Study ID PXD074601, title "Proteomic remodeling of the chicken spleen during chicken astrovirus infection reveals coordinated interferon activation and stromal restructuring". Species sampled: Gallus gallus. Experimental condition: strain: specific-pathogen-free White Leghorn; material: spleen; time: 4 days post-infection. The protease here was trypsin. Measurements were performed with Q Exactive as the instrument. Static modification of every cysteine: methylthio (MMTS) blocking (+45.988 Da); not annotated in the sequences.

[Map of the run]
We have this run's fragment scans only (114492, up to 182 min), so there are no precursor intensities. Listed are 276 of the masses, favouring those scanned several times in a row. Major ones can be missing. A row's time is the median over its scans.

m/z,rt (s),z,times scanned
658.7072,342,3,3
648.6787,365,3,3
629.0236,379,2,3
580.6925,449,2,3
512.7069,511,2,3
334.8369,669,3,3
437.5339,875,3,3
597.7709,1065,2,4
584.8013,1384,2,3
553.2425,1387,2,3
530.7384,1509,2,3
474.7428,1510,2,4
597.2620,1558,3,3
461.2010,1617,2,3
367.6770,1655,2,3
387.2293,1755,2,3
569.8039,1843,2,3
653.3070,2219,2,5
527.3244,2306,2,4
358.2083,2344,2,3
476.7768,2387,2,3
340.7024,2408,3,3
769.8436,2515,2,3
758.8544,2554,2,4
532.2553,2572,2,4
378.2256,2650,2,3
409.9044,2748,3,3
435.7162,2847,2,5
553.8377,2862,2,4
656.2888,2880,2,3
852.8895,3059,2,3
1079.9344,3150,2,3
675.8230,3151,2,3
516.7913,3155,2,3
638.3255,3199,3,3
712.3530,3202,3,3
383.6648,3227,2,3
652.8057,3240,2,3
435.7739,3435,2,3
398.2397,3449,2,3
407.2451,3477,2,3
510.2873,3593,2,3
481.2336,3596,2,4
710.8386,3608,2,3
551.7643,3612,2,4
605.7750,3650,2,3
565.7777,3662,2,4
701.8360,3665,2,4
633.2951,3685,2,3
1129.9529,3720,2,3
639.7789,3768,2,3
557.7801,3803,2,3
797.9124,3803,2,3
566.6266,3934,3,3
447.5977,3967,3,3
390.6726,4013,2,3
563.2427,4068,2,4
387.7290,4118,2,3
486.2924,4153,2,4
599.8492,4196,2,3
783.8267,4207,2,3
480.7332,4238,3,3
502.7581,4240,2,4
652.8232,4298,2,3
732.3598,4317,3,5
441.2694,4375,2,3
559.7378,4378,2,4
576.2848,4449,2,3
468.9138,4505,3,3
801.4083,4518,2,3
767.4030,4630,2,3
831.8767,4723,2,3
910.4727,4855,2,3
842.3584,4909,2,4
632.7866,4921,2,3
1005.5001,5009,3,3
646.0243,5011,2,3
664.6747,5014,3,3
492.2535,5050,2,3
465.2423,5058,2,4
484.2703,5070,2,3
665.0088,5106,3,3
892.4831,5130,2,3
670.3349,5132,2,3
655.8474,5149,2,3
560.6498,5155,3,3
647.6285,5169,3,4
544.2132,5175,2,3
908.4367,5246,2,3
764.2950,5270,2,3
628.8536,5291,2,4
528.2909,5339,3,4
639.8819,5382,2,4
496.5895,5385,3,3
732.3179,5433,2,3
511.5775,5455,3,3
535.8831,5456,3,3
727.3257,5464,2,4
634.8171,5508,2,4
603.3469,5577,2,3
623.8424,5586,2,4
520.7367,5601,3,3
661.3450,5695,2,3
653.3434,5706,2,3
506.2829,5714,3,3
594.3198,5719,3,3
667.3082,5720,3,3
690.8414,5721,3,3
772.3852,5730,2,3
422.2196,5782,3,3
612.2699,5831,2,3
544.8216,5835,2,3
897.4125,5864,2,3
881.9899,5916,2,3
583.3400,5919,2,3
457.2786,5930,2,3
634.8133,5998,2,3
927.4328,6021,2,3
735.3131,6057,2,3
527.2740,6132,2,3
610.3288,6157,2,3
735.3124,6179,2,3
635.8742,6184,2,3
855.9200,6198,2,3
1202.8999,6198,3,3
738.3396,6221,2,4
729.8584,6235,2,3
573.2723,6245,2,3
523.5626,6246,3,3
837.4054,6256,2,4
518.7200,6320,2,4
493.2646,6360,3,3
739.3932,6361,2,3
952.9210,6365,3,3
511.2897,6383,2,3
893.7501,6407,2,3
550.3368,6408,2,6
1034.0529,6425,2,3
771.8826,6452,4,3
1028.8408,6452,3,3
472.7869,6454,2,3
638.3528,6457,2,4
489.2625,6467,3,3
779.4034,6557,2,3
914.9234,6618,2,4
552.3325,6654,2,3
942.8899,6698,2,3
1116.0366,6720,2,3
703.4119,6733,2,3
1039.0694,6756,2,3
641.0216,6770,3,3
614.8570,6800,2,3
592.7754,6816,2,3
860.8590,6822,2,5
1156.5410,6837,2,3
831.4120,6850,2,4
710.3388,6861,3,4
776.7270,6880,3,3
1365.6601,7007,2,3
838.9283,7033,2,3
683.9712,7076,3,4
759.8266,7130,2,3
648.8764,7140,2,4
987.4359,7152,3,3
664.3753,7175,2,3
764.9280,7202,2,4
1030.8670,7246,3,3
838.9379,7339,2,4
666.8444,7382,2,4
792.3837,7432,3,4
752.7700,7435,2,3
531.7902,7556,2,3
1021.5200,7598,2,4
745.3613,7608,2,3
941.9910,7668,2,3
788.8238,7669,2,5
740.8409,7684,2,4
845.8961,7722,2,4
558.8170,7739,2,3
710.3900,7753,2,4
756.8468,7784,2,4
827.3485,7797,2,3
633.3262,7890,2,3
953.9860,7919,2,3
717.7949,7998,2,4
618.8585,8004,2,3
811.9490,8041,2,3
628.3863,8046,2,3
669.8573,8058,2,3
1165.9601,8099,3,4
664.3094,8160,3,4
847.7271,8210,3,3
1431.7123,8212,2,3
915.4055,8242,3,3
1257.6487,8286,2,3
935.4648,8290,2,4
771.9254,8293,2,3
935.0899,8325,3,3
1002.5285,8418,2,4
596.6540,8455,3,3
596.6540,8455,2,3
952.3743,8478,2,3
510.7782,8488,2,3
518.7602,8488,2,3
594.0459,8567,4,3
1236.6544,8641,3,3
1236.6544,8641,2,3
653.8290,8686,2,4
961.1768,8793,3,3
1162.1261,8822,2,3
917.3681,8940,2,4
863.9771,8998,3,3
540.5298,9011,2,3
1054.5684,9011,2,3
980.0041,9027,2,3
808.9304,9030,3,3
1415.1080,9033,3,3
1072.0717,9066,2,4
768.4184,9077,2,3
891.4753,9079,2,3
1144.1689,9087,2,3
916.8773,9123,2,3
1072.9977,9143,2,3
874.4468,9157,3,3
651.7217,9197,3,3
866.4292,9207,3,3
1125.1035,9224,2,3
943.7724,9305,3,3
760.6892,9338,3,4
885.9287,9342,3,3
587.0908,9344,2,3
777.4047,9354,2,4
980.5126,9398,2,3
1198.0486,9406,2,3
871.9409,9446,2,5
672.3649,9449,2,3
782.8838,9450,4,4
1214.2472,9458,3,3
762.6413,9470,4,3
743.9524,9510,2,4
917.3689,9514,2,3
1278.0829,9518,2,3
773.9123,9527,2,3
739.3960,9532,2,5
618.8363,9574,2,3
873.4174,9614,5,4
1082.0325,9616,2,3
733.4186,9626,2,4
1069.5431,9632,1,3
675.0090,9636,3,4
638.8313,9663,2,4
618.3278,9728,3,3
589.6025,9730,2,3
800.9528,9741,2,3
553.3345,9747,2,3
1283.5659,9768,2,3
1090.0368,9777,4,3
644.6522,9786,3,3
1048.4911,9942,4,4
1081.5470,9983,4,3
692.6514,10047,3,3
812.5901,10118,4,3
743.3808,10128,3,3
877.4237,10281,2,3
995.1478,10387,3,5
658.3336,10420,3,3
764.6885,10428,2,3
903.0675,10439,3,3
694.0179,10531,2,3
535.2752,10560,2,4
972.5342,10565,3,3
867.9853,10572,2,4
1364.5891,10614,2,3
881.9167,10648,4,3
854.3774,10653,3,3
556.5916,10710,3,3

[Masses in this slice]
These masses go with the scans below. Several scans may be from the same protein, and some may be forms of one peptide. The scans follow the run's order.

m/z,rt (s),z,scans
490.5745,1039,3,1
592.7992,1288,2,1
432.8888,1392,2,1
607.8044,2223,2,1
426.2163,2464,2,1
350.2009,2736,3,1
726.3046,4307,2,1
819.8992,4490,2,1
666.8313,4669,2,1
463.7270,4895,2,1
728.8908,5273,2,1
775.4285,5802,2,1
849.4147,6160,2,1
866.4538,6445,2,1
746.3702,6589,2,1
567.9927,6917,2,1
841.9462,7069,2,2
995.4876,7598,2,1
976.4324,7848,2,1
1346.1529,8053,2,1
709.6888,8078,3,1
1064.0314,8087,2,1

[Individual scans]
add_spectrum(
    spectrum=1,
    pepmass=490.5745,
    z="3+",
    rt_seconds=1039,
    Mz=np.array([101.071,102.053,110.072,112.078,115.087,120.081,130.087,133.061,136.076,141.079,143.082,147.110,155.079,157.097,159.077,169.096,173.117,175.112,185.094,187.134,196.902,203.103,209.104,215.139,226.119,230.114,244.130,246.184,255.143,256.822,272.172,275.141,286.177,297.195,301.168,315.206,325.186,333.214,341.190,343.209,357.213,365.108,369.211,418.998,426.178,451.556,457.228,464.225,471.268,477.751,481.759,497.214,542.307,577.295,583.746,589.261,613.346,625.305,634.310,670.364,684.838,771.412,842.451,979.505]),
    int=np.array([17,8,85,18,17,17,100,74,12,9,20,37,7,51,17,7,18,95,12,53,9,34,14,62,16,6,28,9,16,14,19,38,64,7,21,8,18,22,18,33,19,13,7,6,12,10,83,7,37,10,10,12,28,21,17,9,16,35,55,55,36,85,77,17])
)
Fragment matches: Imm-Q (101.071), Imm-H (110.072), b(2)-H2O+ (185.094), b(2)+ (203.103), internal-ATG (230.114), y(2)-NH3+ (255.143), y(2)+ (272.172), y(3)+ (343.209), y(4)+ (471.268), y(5)+ (542.307), y(12)++ (577.295), y(6)+ (613.346), y(13)-H2O++ (625.305), y(13)++ (634.310), y(7)+ (670.364), y(14)++ (684.838), y(8)+ (771.412), y(9)+ (842.451), y(10)+ (979.505)
Candidate: TTNSSHATGAAQAPR
Est. probability: 99%

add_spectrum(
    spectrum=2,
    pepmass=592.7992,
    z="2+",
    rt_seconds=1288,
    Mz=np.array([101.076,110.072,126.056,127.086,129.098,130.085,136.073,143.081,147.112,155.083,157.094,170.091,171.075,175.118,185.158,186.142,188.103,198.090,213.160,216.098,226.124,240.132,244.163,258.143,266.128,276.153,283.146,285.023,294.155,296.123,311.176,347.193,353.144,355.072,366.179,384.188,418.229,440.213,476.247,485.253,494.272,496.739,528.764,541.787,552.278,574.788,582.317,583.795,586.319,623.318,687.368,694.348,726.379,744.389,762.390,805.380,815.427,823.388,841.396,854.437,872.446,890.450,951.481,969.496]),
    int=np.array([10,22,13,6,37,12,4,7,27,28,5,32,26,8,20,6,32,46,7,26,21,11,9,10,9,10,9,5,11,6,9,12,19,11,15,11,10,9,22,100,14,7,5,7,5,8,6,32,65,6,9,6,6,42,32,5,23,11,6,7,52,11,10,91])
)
Fragment matches: internal-PG-CO (127.086), y(1)-NH3+ (130.085), internal-AA (143.081), y(1)+ (147.112), internal-PG (155.083), a(2)+ (188.103), b(2)-H2O+ (198.090), b(2)+ (216.098), internal-PAA (240.132), y(2)-H2O+ (258.143), y(2)+ (276.153), b(3)-NH3+ (296.123), y(3)+ (347.193), b(4)-NH3+ (353.144), internal-PGAGT (384.188), y(4)+ (418.229), internal-PAAAE (440.213), y(11)-H2O++ (476.247), y(11)++ (485.253), y(12)++ (528.764), precursor-H2O++ (583.795), y(6)+ (586.319), y(7)+ (687.368), y(8)-H2O+ (726.379), y(8)+ (744.389), y(9)+ (815.427), y(10)-H2O+ (854.437), y(10)+ (872.446), y(11)-H2O+ (951.481), y(11)+ (969.496)
Candidate: QSPGAGTPAAAEK
Est. probability: 99%

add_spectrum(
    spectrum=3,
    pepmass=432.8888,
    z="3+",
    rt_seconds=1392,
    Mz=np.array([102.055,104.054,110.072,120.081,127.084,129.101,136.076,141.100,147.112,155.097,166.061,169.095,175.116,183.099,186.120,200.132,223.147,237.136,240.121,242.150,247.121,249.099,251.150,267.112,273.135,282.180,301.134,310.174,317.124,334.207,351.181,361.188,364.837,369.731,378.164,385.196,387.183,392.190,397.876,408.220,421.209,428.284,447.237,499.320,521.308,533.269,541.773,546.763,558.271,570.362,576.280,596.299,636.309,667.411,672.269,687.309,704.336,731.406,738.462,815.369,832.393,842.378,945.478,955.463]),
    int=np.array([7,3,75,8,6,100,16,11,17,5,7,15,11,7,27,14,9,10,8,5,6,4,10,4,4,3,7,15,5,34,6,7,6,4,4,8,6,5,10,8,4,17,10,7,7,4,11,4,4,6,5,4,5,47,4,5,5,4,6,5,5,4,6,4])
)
Fragment matches: Imm-E (102.055), Imm-H (110.072), y(1)-H2O+ (129.101), Imm-Y (136.076), y(1)+ (147.112), a(2)+ (186.120), y(2)+ (310.174), b(3)+ (351.181), y(3)+ (447.237), y(8)-NH3++ (533.269), y(8)++ (541.773), y(4)-H2O+ (558.271), y(4)+ (576.280), y(5)-NH3+ (687.309), y(5)+ (704.336), y(6)-NH3+ (815.369), y(6)+ (832.393), y(7)+ (945.478)
Candidate: NVHLQQEHYK as its M+1 isotope
Est. probability: 90%

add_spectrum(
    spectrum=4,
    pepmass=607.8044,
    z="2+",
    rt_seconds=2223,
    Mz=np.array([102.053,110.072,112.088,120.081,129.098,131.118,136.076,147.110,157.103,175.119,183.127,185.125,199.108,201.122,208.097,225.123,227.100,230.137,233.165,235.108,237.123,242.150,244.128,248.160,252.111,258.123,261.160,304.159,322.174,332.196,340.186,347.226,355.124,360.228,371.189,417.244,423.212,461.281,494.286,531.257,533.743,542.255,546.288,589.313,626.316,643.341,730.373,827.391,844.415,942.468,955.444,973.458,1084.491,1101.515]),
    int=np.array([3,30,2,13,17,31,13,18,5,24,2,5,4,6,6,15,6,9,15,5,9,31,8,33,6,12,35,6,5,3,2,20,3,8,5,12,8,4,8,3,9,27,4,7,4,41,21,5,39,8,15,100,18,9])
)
Fragment matches: Imm-R-NH3 (112.088), y(1)+ (175.119), internal-PE-CO (199.108), b(2)-NH3+ (225.123), internal-PE (227.100), b(2)+ (242.150), y(2)+ (304.159), y(5)++ (322.174), internal-PEL (340.186), b(3)+ (371.189), y(3)+ (417.244), y(9)-H2O++ (542.255), y(4)+ (546.288), y(5)-NH3+ (626.316), y(5)+ (643.341), y(6)+ (730.373), y(7)-NH3+ (827.391), y(7)+ (844.415), y(8)-H2O+ (955.444), y(8)+ (973.458), y(9)-NH3+ (1084.491), y(9)+ (1101.515)
Candidate: IQENSPELER
Est. probability: 99%

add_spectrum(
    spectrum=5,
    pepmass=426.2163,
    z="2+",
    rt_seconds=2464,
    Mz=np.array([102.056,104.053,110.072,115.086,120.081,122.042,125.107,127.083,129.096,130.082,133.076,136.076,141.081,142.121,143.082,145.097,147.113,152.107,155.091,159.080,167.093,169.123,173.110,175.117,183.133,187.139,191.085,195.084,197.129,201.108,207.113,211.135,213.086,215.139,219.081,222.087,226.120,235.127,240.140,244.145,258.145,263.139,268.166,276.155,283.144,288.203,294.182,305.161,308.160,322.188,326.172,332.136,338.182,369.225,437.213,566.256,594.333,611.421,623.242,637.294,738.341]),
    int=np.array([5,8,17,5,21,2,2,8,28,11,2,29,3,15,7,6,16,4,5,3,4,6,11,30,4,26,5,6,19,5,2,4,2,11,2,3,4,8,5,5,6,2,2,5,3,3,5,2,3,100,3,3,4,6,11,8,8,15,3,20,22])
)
Fragment matches: Imm-E (102.056), Imm-F (120.081), y(1)+ (175.117), b(2)-H2O+ (197.129), b(2)+ (215.139), b(3)-H2O+ (268.166), y(2)-NH3+ (305.161), y(2)+ (322.188), y(3)+ (437.213), y(4)+ (566.256), y(5)+ (637.294), y(6)+ (738.341)
Candidate: LTAEDFR
Est. probability: 99%

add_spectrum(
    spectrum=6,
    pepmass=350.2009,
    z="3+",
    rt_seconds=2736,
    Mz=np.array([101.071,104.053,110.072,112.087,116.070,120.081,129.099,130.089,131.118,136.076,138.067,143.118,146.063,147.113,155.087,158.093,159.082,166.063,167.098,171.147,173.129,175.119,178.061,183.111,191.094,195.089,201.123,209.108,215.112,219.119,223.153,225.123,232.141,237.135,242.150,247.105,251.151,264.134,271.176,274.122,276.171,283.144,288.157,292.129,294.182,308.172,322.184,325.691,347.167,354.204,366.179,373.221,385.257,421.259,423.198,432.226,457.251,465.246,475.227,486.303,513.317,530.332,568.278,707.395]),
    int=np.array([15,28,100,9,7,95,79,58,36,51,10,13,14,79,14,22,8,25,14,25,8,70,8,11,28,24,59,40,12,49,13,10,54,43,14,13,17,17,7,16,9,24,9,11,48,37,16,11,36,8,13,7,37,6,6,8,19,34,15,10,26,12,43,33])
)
Fragment matches: Imm-Q (101.071), Imm-H (110.072), Imm-R-NH3 (112.087), y(1)-NH3+ (158.093), y(1)+ (175.119), a(2)+ (201.123), y(2)-NH3+ (271.176), internal-IGH (308.172), y(5)++ (325.691), y(6)++ (354.204), y(3)+ (385.257), internal-DIGH (423.198), y(4)+ (513.317), y(6)+ (707.395)
Candidate: IDIGHQPLR
Est. probability: 99%

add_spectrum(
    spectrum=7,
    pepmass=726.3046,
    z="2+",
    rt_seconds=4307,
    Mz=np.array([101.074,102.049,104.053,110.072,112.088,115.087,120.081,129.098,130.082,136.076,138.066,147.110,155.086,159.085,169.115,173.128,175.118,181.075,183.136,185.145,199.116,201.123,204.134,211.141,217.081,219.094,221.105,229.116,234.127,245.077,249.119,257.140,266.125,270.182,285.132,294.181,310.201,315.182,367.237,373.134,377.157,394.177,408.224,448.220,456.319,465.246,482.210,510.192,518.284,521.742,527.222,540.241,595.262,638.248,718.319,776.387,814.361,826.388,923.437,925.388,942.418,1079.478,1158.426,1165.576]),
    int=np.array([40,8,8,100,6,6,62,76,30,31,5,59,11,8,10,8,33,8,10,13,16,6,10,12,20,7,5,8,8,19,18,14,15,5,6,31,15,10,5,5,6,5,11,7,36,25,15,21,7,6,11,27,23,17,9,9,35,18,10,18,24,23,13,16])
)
Fragment matches: Imm-H (110.072), Imm-F (120.081), y(1)+ (147.110), internal-SL-CO (173.128), internal-SL (201.123), a(2)+ (217.081), b(2)+ (245.077), internal-QH (266.125), y(2)+ (294.181), b(3)+ (373.134), y(3)+ (408.224), y(4)-NH3+ (448.220), y(4)+ (465.246), b(4)+ (510.192), y(9)++ (540.241), y(10)-H2O++ (595.262), b(5)+ (638.248), y(7)+ (814.361), y(8)-NH3+ (925.388), y(8)+ (942.418), y(9)+ (1079.478), b(10)+ (1158.426)
Candidate: DEQHQCSLGNFK
Est. probability: 99%

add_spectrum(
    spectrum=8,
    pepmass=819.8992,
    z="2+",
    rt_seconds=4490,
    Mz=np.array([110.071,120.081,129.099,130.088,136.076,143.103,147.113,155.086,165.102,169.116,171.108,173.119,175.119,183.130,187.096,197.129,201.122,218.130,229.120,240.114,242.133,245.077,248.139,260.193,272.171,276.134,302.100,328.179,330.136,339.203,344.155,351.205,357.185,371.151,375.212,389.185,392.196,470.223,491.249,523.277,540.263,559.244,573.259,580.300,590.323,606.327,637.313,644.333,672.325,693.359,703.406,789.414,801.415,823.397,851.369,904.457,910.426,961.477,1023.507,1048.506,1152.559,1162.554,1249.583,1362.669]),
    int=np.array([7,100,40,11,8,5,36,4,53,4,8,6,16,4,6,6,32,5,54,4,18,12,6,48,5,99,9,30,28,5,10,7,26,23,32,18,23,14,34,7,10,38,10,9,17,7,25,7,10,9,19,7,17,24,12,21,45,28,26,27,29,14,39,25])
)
Fragment matches: Imm-F (120.081), y(1)-NH3+ (130.088), y(1)+ (147.113), a(2)+ (248.139), b(2)+ (276.134), y(3)+ (392.196), y(5)+ (606.327), y(6)+ (693.359), y(8)+ (904.457), y(9)+ (961.477), y(10)+ (1048.506), y(11)+ (1162.554), y(12)+ (1249.583), y(13)+ (1362.669)
Candidate: FQLSNSGPNSTINMK as its M+1 isotope
Est. probability: 99%

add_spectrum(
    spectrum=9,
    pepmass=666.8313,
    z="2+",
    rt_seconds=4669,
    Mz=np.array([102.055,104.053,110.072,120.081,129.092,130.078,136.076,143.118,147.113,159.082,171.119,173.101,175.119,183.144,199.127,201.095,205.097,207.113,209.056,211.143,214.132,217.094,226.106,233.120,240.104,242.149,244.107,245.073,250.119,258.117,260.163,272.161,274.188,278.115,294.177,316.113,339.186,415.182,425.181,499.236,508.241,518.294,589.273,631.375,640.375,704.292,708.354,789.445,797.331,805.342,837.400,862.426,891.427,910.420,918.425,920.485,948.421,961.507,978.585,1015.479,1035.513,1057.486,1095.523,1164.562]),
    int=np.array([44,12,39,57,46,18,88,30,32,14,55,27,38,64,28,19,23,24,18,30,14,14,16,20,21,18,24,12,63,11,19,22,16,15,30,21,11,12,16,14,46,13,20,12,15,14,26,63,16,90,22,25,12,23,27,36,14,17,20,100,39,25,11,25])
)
Fragment matches: Imm-E (102.055), Imm-F (120.081), y(1)+ (175.119), b(2)+ (205.097), y(9)-H2O++ (499.236), y(9)++ (508.241), y(5)+ (589.273), y(6)+ (704.292), y(7)+ (805.342), y(8)+ (918.425), y(9)+ (1015.479)
Candidate: FGIPITDENGNR
Est. probability: 99%

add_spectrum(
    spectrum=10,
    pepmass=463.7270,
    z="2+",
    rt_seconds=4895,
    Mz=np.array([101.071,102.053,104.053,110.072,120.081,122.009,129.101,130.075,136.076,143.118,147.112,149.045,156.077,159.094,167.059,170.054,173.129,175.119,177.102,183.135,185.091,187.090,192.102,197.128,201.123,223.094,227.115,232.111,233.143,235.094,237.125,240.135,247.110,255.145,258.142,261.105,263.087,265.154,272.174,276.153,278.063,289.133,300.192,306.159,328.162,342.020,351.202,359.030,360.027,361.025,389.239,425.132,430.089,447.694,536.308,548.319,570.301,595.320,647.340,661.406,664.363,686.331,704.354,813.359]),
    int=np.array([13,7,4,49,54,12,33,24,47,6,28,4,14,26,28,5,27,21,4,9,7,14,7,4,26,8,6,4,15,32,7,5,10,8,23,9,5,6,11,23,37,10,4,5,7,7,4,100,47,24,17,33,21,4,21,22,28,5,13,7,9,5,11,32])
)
Fragment matches: Imm-Q (101.071), Imm-E (102.053), Imm-F (120.081), y(1)-H2O+ (129.101), y(1)+ (147.112), a(2)+ (235.094), y(2)-H2O+ (258.142), b(2)+ (263.087), y(2)+ (276.153), y(3)+ (389.239), internal-CQF (425.132), y(4)+ (536.308), y(5)-NH3+ (647.340), y(5)+ (664.363), y(6)+ (813.359)
Candidate: ICQFIEK
Est. probability: 99%

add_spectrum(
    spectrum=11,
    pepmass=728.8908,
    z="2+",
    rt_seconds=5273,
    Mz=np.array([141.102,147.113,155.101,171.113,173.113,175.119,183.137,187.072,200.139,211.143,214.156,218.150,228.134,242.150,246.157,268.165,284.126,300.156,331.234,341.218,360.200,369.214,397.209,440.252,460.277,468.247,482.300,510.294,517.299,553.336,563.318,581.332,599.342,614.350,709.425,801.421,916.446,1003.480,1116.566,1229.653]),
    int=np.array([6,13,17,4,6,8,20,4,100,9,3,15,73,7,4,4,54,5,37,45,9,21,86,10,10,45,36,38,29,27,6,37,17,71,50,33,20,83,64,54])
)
Fragment matches: y(1)+ (175.119), internal-DA (187.072), a(2)+ (200.139), internal-QL-CO (214.156), b(2)+ (228.134), internal-QL (242.150), y(2)+ (246.157), b(3)+ (341.218), y(3)+ (360.200), y(7)+ (801.421), y(8)+ (916.446), y(9)+ (1003.480), y(10)+ (1116.566), y(11)+ (1229.653)
Candidate: NILLSDAQLENAR
Est. probability: 99%

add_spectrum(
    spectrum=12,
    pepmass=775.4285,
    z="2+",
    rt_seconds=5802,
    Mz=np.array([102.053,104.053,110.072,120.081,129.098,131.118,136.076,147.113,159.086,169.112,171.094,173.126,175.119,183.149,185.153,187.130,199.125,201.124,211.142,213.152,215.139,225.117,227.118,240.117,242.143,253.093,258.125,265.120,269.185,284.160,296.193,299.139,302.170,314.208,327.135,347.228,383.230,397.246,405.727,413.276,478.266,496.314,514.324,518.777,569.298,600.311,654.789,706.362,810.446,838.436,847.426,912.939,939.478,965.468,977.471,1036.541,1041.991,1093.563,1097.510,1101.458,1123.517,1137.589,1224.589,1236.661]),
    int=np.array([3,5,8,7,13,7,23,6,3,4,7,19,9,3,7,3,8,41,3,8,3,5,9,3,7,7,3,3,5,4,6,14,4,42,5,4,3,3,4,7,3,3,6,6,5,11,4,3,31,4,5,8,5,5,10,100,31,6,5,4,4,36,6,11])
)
Fragment matches: a(2)+ (173.126), y(1)+ (175.119), internal-PL-CO (183.149), b(2)+ (201.124), internal-PL (211.142), b(3)-H2O+ (296.193), b(3)+ (314.208), y(8)++ (405.727), b(4)+ (413.276), b(5)-H2O+ (496.314), b(5)+ (514.324), y(10)++ (518.777), y(11)++ (569.298), y(6)+ (600.311), y(8)+ (810.446), y(10)+ (1036.541), y(11)+ (1137.589), y(12)+ (1236.661)
Candidate: SLLVTPEPLPAAGER
Est. probability: 90%

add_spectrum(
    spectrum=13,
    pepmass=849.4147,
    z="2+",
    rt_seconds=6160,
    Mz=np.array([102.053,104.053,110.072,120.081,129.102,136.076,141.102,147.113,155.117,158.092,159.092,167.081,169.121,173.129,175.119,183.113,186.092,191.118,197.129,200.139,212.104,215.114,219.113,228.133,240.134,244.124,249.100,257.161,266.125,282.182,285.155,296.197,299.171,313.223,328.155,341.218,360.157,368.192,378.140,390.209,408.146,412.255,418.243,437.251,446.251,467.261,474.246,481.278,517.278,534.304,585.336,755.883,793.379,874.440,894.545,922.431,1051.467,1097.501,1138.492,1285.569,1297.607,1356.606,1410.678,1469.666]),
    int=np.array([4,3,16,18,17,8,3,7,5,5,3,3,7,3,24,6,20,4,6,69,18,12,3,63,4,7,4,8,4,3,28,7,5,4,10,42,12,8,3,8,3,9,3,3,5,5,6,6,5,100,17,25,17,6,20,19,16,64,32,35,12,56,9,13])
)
Fragment matches: Imm-F (120.081), Imm-Y (136.076), y(1)-NH3+ (158.092), y(1)+ (175.119), internal-AF-CO (191.118), a(2)+ (200.139), internal-AF (219.113), b(2)+ (228.133), y(2)-NH3+ (257.161), a(3)+ (313.223), b(3)+ (341.218), b(4)+ (412.255), y(3)+ (437.251), y(4)-NH3+ (517.278), y(4)+ (534.304), y(7)+ (793.379), y(8)+ (922.431), y(9)+ (1051.467), y(10)+ (1138.492), y(11)+ (1285.569), y(12)+ (1356.606)
Candidate: NLIAFSEEGSDPYVR as its M+1 isotope
Est. probability: 99%

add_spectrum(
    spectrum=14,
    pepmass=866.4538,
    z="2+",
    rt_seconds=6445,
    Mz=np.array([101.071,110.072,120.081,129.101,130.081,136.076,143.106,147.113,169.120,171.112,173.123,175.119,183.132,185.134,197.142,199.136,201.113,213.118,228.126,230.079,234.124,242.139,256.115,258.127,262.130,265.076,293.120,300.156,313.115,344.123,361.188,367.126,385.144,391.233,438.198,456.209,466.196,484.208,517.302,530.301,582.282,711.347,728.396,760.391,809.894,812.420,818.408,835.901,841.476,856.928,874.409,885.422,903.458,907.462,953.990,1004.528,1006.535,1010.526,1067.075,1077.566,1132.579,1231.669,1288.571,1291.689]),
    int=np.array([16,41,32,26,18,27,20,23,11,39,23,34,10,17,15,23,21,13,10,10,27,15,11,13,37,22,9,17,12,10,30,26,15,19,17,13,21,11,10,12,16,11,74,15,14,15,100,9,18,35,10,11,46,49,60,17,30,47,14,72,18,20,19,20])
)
Fragment matches: a(1)+ (101.071), y(1)-H2O+ (129.101), Imm-Y (136.076), y(1)+ (147.113), b(5)-NH3+ (484.208), y(4)+ (517.302), b(6)-H2O+ (582.282), y(6)+ (728.396), y(7)+ (841.476), b(8)-NH3+ (874.409), y(8)+ (1004.528), y(10)+ (1231.669)
Candidate: QN(+0.98)GTVVQYLPNLQEK
Est. probability: 60%

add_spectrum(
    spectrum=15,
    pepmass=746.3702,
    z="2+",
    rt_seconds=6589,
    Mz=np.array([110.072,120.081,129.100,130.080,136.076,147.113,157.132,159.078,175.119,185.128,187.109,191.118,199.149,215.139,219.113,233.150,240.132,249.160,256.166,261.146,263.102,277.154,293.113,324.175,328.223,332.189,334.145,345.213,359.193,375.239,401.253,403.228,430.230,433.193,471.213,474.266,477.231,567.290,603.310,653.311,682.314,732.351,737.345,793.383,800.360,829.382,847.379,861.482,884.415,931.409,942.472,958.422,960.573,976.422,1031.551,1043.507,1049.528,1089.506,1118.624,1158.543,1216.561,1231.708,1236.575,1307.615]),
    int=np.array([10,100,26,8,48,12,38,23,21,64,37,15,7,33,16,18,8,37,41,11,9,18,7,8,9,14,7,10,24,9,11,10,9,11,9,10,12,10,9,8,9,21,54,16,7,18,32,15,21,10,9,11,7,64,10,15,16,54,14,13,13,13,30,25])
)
Fragment matches: Imm-F (120.081), a(2)+ (157.132), y(1)+ (175.119), b(2)+ (185.128), internal-AF-CO (191.118), internal-AF (219.113), b(3)+ (256.166), y(4)+ (474.266), y(5)+ (603.310), y(6)+ (732.351), y(7)+ (847.379), y(8)+ (976.422), y(9)+ (1089.506), y(10)+ (1236.575), y(11)+ (1307.615)
Candidate: ALAFLEDEEEAVR
Est. probability: 99%
Further peaks fit a co-eluting peptide: DAFDTLFDHAPDK, 2+, precursor 746.34. Ions: y(1)+ (147.113), y(3)+ (359.193), y(4)+ (430.230), y(5)+ (567.290), y(6)+ (682.314), y(7)+ (829.382), y(8)+ (942.472), y(10)+ (1158.543)

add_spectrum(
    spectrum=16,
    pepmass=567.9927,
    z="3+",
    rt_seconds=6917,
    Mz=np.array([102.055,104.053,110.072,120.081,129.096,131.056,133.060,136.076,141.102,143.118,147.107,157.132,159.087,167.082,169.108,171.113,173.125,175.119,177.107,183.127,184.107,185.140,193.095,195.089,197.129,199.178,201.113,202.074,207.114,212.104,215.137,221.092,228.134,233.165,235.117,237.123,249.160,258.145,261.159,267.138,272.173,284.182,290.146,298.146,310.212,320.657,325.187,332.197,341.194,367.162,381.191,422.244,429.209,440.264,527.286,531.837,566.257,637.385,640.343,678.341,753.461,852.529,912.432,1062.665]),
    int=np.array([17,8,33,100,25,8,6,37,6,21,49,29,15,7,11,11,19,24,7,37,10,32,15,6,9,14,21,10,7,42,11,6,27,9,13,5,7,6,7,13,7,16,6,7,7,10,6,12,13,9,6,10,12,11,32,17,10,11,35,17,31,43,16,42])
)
Fragment matches: Imm-H (110.072), b(2)+ (228.134), internal-PLV (310.212), internal-NPL (325.187), y(3)+ (341.194), internal-SVGH (381.191), b(4)+ (429.209), y(4)+ (440.264), y(10)++ (531.837), y(12)++ (637.385), y(7)+ (753.461), y(8)+ (852.529), y(10)+ (1062.665)
Candidate: LNSNPNPLVLLSVGHK
Est. probability: 99%

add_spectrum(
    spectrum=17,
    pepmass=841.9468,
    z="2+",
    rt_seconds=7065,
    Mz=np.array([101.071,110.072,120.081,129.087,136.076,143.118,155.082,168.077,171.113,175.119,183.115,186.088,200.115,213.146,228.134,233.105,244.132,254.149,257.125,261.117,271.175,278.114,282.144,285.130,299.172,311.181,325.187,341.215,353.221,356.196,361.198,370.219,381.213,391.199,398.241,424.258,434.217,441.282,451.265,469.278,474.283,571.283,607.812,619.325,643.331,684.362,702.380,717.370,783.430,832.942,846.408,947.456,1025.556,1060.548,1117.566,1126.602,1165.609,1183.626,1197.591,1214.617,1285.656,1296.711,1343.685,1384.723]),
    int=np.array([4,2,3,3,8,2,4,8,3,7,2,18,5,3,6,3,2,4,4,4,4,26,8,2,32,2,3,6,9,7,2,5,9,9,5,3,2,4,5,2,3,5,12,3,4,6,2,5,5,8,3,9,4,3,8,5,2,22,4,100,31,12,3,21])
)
Fragment matches: a(1)+ (101.071), internal-GI-CO (143.118), internal-PG (155.082), b(2)-H2O+ (168.077), internal-GI (171.113), y(1)+ (175.119), b(2)+ (186.088), a(3)+ (271.175), b(3)-NH3+ (282.144), b(3)+ (299.172), internal-VAPG (325.187), y(2)+ (361.198), b(4)-NH3+ (381.213), b(4)+ (398.241), a(5)+ (441.282), b(5)-H2O+ (451.265), b(5)+ (469.278), y(3)+ (474.283), y(10)++ (607.812), y(11)++ (643.331), y(5)+ (717.370), precursor-H2O++ (832.942), y(6)+ (846.408), y(7)+ (947.456), y(8)+ (1060.548), y(9)+ (1117.566), y(10)-NH3+ (1197.591), y(10)+ (1214.617), y(11)+ (1285.656), y(12)+ (1384.723)
Candidate: QGIVAPGLTENELWR
Est. probability: 99%

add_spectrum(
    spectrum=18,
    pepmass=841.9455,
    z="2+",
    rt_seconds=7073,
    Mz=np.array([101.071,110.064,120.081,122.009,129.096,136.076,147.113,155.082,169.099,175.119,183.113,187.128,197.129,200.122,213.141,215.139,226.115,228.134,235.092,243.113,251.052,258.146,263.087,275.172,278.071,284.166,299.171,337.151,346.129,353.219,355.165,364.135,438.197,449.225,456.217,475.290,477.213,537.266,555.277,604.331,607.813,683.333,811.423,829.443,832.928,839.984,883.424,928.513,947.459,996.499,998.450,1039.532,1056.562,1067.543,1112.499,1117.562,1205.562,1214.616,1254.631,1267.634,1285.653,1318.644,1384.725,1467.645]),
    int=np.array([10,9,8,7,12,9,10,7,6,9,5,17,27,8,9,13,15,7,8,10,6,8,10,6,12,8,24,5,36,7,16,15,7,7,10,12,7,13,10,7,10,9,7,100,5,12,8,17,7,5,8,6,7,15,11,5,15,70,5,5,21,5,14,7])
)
Same precursor as scan 17 and at about the same time. Recurring here: that scan's b(3)+, y(1)+, y(7)+, y(9)+, y(10)+, y(10)++, y(11)+ and y(12)+.
Fragment matches: a(1)+ (101.071), y(1)+ (175.119), b(3)+ (299.171), y(10)++ (607.813), y(7)+ (947.459), y(9)+ (1117.562), y(10)+ (1214.616), y(11)-H2O+ (1267.634), y(11)+ (1285.653), y(12)+ (1384.725)
Candidate: QGIVAPGLTENELWR
Est. probability: 90%

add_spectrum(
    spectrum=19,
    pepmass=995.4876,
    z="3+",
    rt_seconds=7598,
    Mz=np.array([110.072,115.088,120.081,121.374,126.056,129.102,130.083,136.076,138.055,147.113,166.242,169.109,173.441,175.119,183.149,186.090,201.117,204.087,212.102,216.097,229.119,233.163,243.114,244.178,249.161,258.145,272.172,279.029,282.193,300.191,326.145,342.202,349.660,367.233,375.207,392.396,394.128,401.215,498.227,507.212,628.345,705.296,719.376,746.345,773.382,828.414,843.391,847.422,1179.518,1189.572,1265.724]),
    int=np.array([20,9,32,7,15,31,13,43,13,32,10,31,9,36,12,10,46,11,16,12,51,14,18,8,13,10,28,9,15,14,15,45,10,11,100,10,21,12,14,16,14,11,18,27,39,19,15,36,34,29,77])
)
Fragment matches: y(1)-H2O+ (129.102), y(1)+ (147.113), b(2)+ (229.119), internal-PNN (326.145), b(3)+ (342.202), y(3)+ (375.207), y(7)+ (719.376), b(7)+ (843.391), y(8)+ (847.422), y(11)+ (1189.572)
Candidate: DLLMQNQLGEDPNNIVENVQGTSVPMK as its M+1 isotope
Est. probability: 80%
Next best: DLLMQNQLGEDPNN(+0.98)IVENVQGTSVPMK (5%)
The extra dalton could be deamidation or an isotope peak.

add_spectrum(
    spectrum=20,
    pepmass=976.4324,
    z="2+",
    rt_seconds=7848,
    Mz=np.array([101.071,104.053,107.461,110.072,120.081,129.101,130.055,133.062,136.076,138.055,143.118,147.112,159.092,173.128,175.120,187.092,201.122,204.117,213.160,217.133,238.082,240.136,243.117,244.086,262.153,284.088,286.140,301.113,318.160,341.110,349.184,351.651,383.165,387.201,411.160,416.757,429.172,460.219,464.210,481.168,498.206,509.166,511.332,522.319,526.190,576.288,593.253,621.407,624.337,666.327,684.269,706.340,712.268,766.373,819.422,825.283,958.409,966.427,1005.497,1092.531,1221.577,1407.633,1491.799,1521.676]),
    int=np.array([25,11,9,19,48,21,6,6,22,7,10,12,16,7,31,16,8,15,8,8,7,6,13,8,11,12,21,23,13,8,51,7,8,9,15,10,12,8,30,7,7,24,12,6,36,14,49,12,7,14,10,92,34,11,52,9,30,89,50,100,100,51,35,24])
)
Fragment matches: a(1)+ (101.071), Imm-W (159.092), y(1)+ (175.120), y(2)+ (262.153), b(3)-NH3+ (284.088), b(3)+ (301.113), y(3)+ (349.184), internal-SWI (387.201), b(4)-H2O+ (411.160), b(4)+ (429.172), y(4)+ (464.210), b(5)-NH3+ (526.190), y(5)+ (593.253), y(6)+ (706.340), b(6)-NH3+ (712.268), y(7)+ (819.422), precursor-H2O++ (966.427), y(8)+ (1005.497), y(9)+ (1092.531), y(10)+ (1221.577), y(11)+ (1407.633), y(12)+ (1521.676)
Candidate: QGDQNWESWILEDSSR as its M+2 isotope
Est. probability: 85%

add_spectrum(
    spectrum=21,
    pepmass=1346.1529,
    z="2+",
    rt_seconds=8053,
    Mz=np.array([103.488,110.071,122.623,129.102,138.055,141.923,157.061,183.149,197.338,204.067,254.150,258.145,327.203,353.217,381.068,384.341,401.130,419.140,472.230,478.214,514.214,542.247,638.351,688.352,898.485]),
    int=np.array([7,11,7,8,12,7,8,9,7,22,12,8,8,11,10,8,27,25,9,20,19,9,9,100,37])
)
Fragment matches: y(1)-H2O+ (129.102), internal-PVG (254.150), y(2)-H2O+ (258.145), internal-VGVA (327.203), internal-PVGV (353.217), b(4)-H2O+ (401.130), b(4)+ (419.140), y(4)+ (478.214), b(5)-H2O+ (514.214), internal-PISDE (542.247), y(6)+ (688.352), y(8)+ (898.485)
Candidate: SDDTLPVGVAVDYTNNMPIPISDEK as its M+1 isotope
Est. probability: 60%

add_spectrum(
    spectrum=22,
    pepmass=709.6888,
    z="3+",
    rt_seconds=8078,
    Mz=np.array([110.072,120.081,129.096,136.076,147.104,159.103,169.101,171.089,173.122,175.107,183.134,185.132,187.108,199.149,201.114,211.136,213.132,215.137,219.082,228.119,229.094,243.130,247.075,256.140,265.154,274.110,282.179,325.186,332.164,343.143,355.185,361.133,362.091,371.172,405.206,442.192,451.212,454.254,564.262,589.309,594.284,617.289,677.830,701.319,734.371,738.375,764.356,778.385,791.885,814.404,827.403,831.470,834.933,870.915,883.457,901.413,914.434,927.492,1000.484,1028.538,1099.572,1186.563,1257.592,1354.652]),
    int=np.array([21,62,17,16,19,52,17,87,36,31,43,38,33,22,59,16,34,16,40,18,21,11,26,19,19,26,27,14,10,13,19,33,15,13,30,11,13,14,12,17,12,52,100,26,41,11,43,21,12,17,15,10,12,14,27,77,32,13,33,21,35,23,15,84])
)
Fragment matches: Imm-H (110.072), Imm-F (120.081), b(3)-H2O+ (282.179), internal-SSAD (361.133), y(3)+ (405.206), y(7)++ (451.212), y(5)+ (617.289), y(11)++ (677.830), y(12)++ (734.371), internal-PAWVHF (738.375), y(6)+ (764.356), y(13)++ (791.885), y(14)++ (827.403), y(15)++ (870.915), y(7)+ (901.413), y(16)++ (914.434), y(8)+ (1000.484), y(9)+ (1186.563), y(10)+ (1257.592), y(11)+ (1354.652)
Candidate: LSVSSADLPAWVHFPDTER
Est. probability: 99%

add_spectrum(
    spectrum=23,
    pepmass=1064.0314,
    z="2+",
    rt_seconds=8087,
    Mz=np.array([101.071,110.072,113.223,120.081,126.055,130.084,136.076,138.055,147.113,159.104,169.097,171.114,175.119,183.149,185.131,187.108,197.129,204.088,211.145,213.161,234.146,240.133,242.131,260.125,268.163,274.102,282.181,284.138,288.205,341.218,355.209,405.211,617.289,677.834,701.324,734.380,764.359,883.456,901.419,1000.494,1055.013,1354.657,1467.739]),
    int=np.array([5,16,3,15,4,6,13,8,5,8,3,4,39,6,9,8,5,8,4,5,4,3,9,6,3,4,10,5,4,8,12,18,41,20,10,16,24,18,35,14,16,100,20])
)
Same neutral mass as scan 22, in a different charge state and at about the same time. Shared peaks include scan 22's y(3)+, y(5)+, y(6)+, y(7)+, y(8)+, y(11)+, y(11)++ and y(12)++.
Fragment matches: Imm-H (110.072), Imm-F (120.081), internal-PA (169.097), y(1)+ (175.119), internal-LP-CO (183.149), internal-SV (187.108), internal-LP (211.145), internal-SAD (274.102), b(3)-H2O+ (282.181), y(3)+ (405.211), y(5)+ (617.289), y(11)++ (677.834), y(12)++ (734.380), y(6)+ (764.359), y(7)+ (901.419), y(8)+ (1000.494), precursor-H2O++ (1055.013), y(11)+ (1354.657), y(12)+ (1467.739)
Candidate: LSVSSADLPAWVHFPDTER
Est. probability: 90%

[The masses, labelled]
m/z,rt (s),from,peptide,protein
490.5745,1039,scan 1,TTNSSHATGAAQAPR,UBR5
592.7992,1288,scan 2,QSPGAGTPAAAEK,ESYT2
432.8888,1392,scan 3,NVHLQQEHYK as its M+1 isotope,ERAP1
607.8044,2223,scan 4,IQENSPELER,SFXN1
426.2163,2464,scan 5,LTAEDFR,UBR5
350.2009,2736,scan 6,IDIGHQPLR,ESYT2
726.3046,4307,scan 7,DEQHQCSLGNFK,ESYT2
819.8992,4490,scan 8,FQLSNSGPNSTINMK as its M+1 isotope,ESYT2
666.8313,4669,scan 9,FGIPITDENGNR,SFXN1
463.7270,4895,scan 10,ICQFIEK,ESYT2
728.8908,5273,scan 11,NILLSDAQLENAR,SFXN1
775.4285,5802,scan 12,SLLVTPEPLPAAGER,NUP214
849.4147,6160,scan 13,NLIAFSEEGSDPYVR as its M+1 isotope,ESYT2
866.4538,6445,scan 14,QN(+0.98)GTVVQYLPNLQEK (uncertain),"NUP214, if the peptide is right"
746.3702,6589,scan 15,ALAFLEDEEEAVR,ESYT2
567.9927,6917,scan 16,LNSNPNPLVLLSVGHK,ESYT2
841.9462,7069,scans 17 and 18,QGIVAPGLTENELWR,SFXN1
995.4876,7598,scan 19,DLLMQNQLGEDPNNIVENVQGTSVPMK as its M+1 isotope (uncertain),NUP214
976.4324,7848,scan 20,QGDQNWESWILEDSSR as its M+2 isotope,NUP214
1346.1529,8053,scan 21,SDDTLPVGVAVDYTNNMPIPISDEK as its M+1 isotope (uncertain),"NUP214, if the peptide is right"
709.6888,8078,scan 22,LSVSSADLPAWVHFPDTER,ESYT2
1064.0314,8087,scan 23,LSVSSADLPAWVHFPDTER,ESYT2

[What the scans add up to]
- Scans 1 and 5: 2 peptides of E3 ubiquitin-protein ligase UBR5 (UBR5, A0A8V0YDJ7). These scans cover residues 1707-1721 and 2678-2684 of its 2807 residues.
- Scans 2, 6, 7, 8, 10, 13, 15, 16, 22 and 23: 9 peptides of Extended synaptotagmin 2 (ESYT2, A0A8V1A5Y4). These scans cover residues 8-20, 95-126, 141-147, 172-180, 541-556, 593-604, 622-636 and 804-818 of its 913 residues.
- Scans 4, 9, 11, 17 and 18: 4 peptides of Sidoreflexin (SFXN1, A0A8V0YEH8). These scans cover residues 78-90, 98-112, 245-256 and 348-357 of its 364 residues.
- Scans 12, 19 and 20: 3 peptides of Nuclear pore complex protein Nup214 (NUP214, A0A8V1AHN3). These scans cover residues 65-91, 333-348 and 412-426 of its 2080 residues. Scans 14 and 21 may belong here too.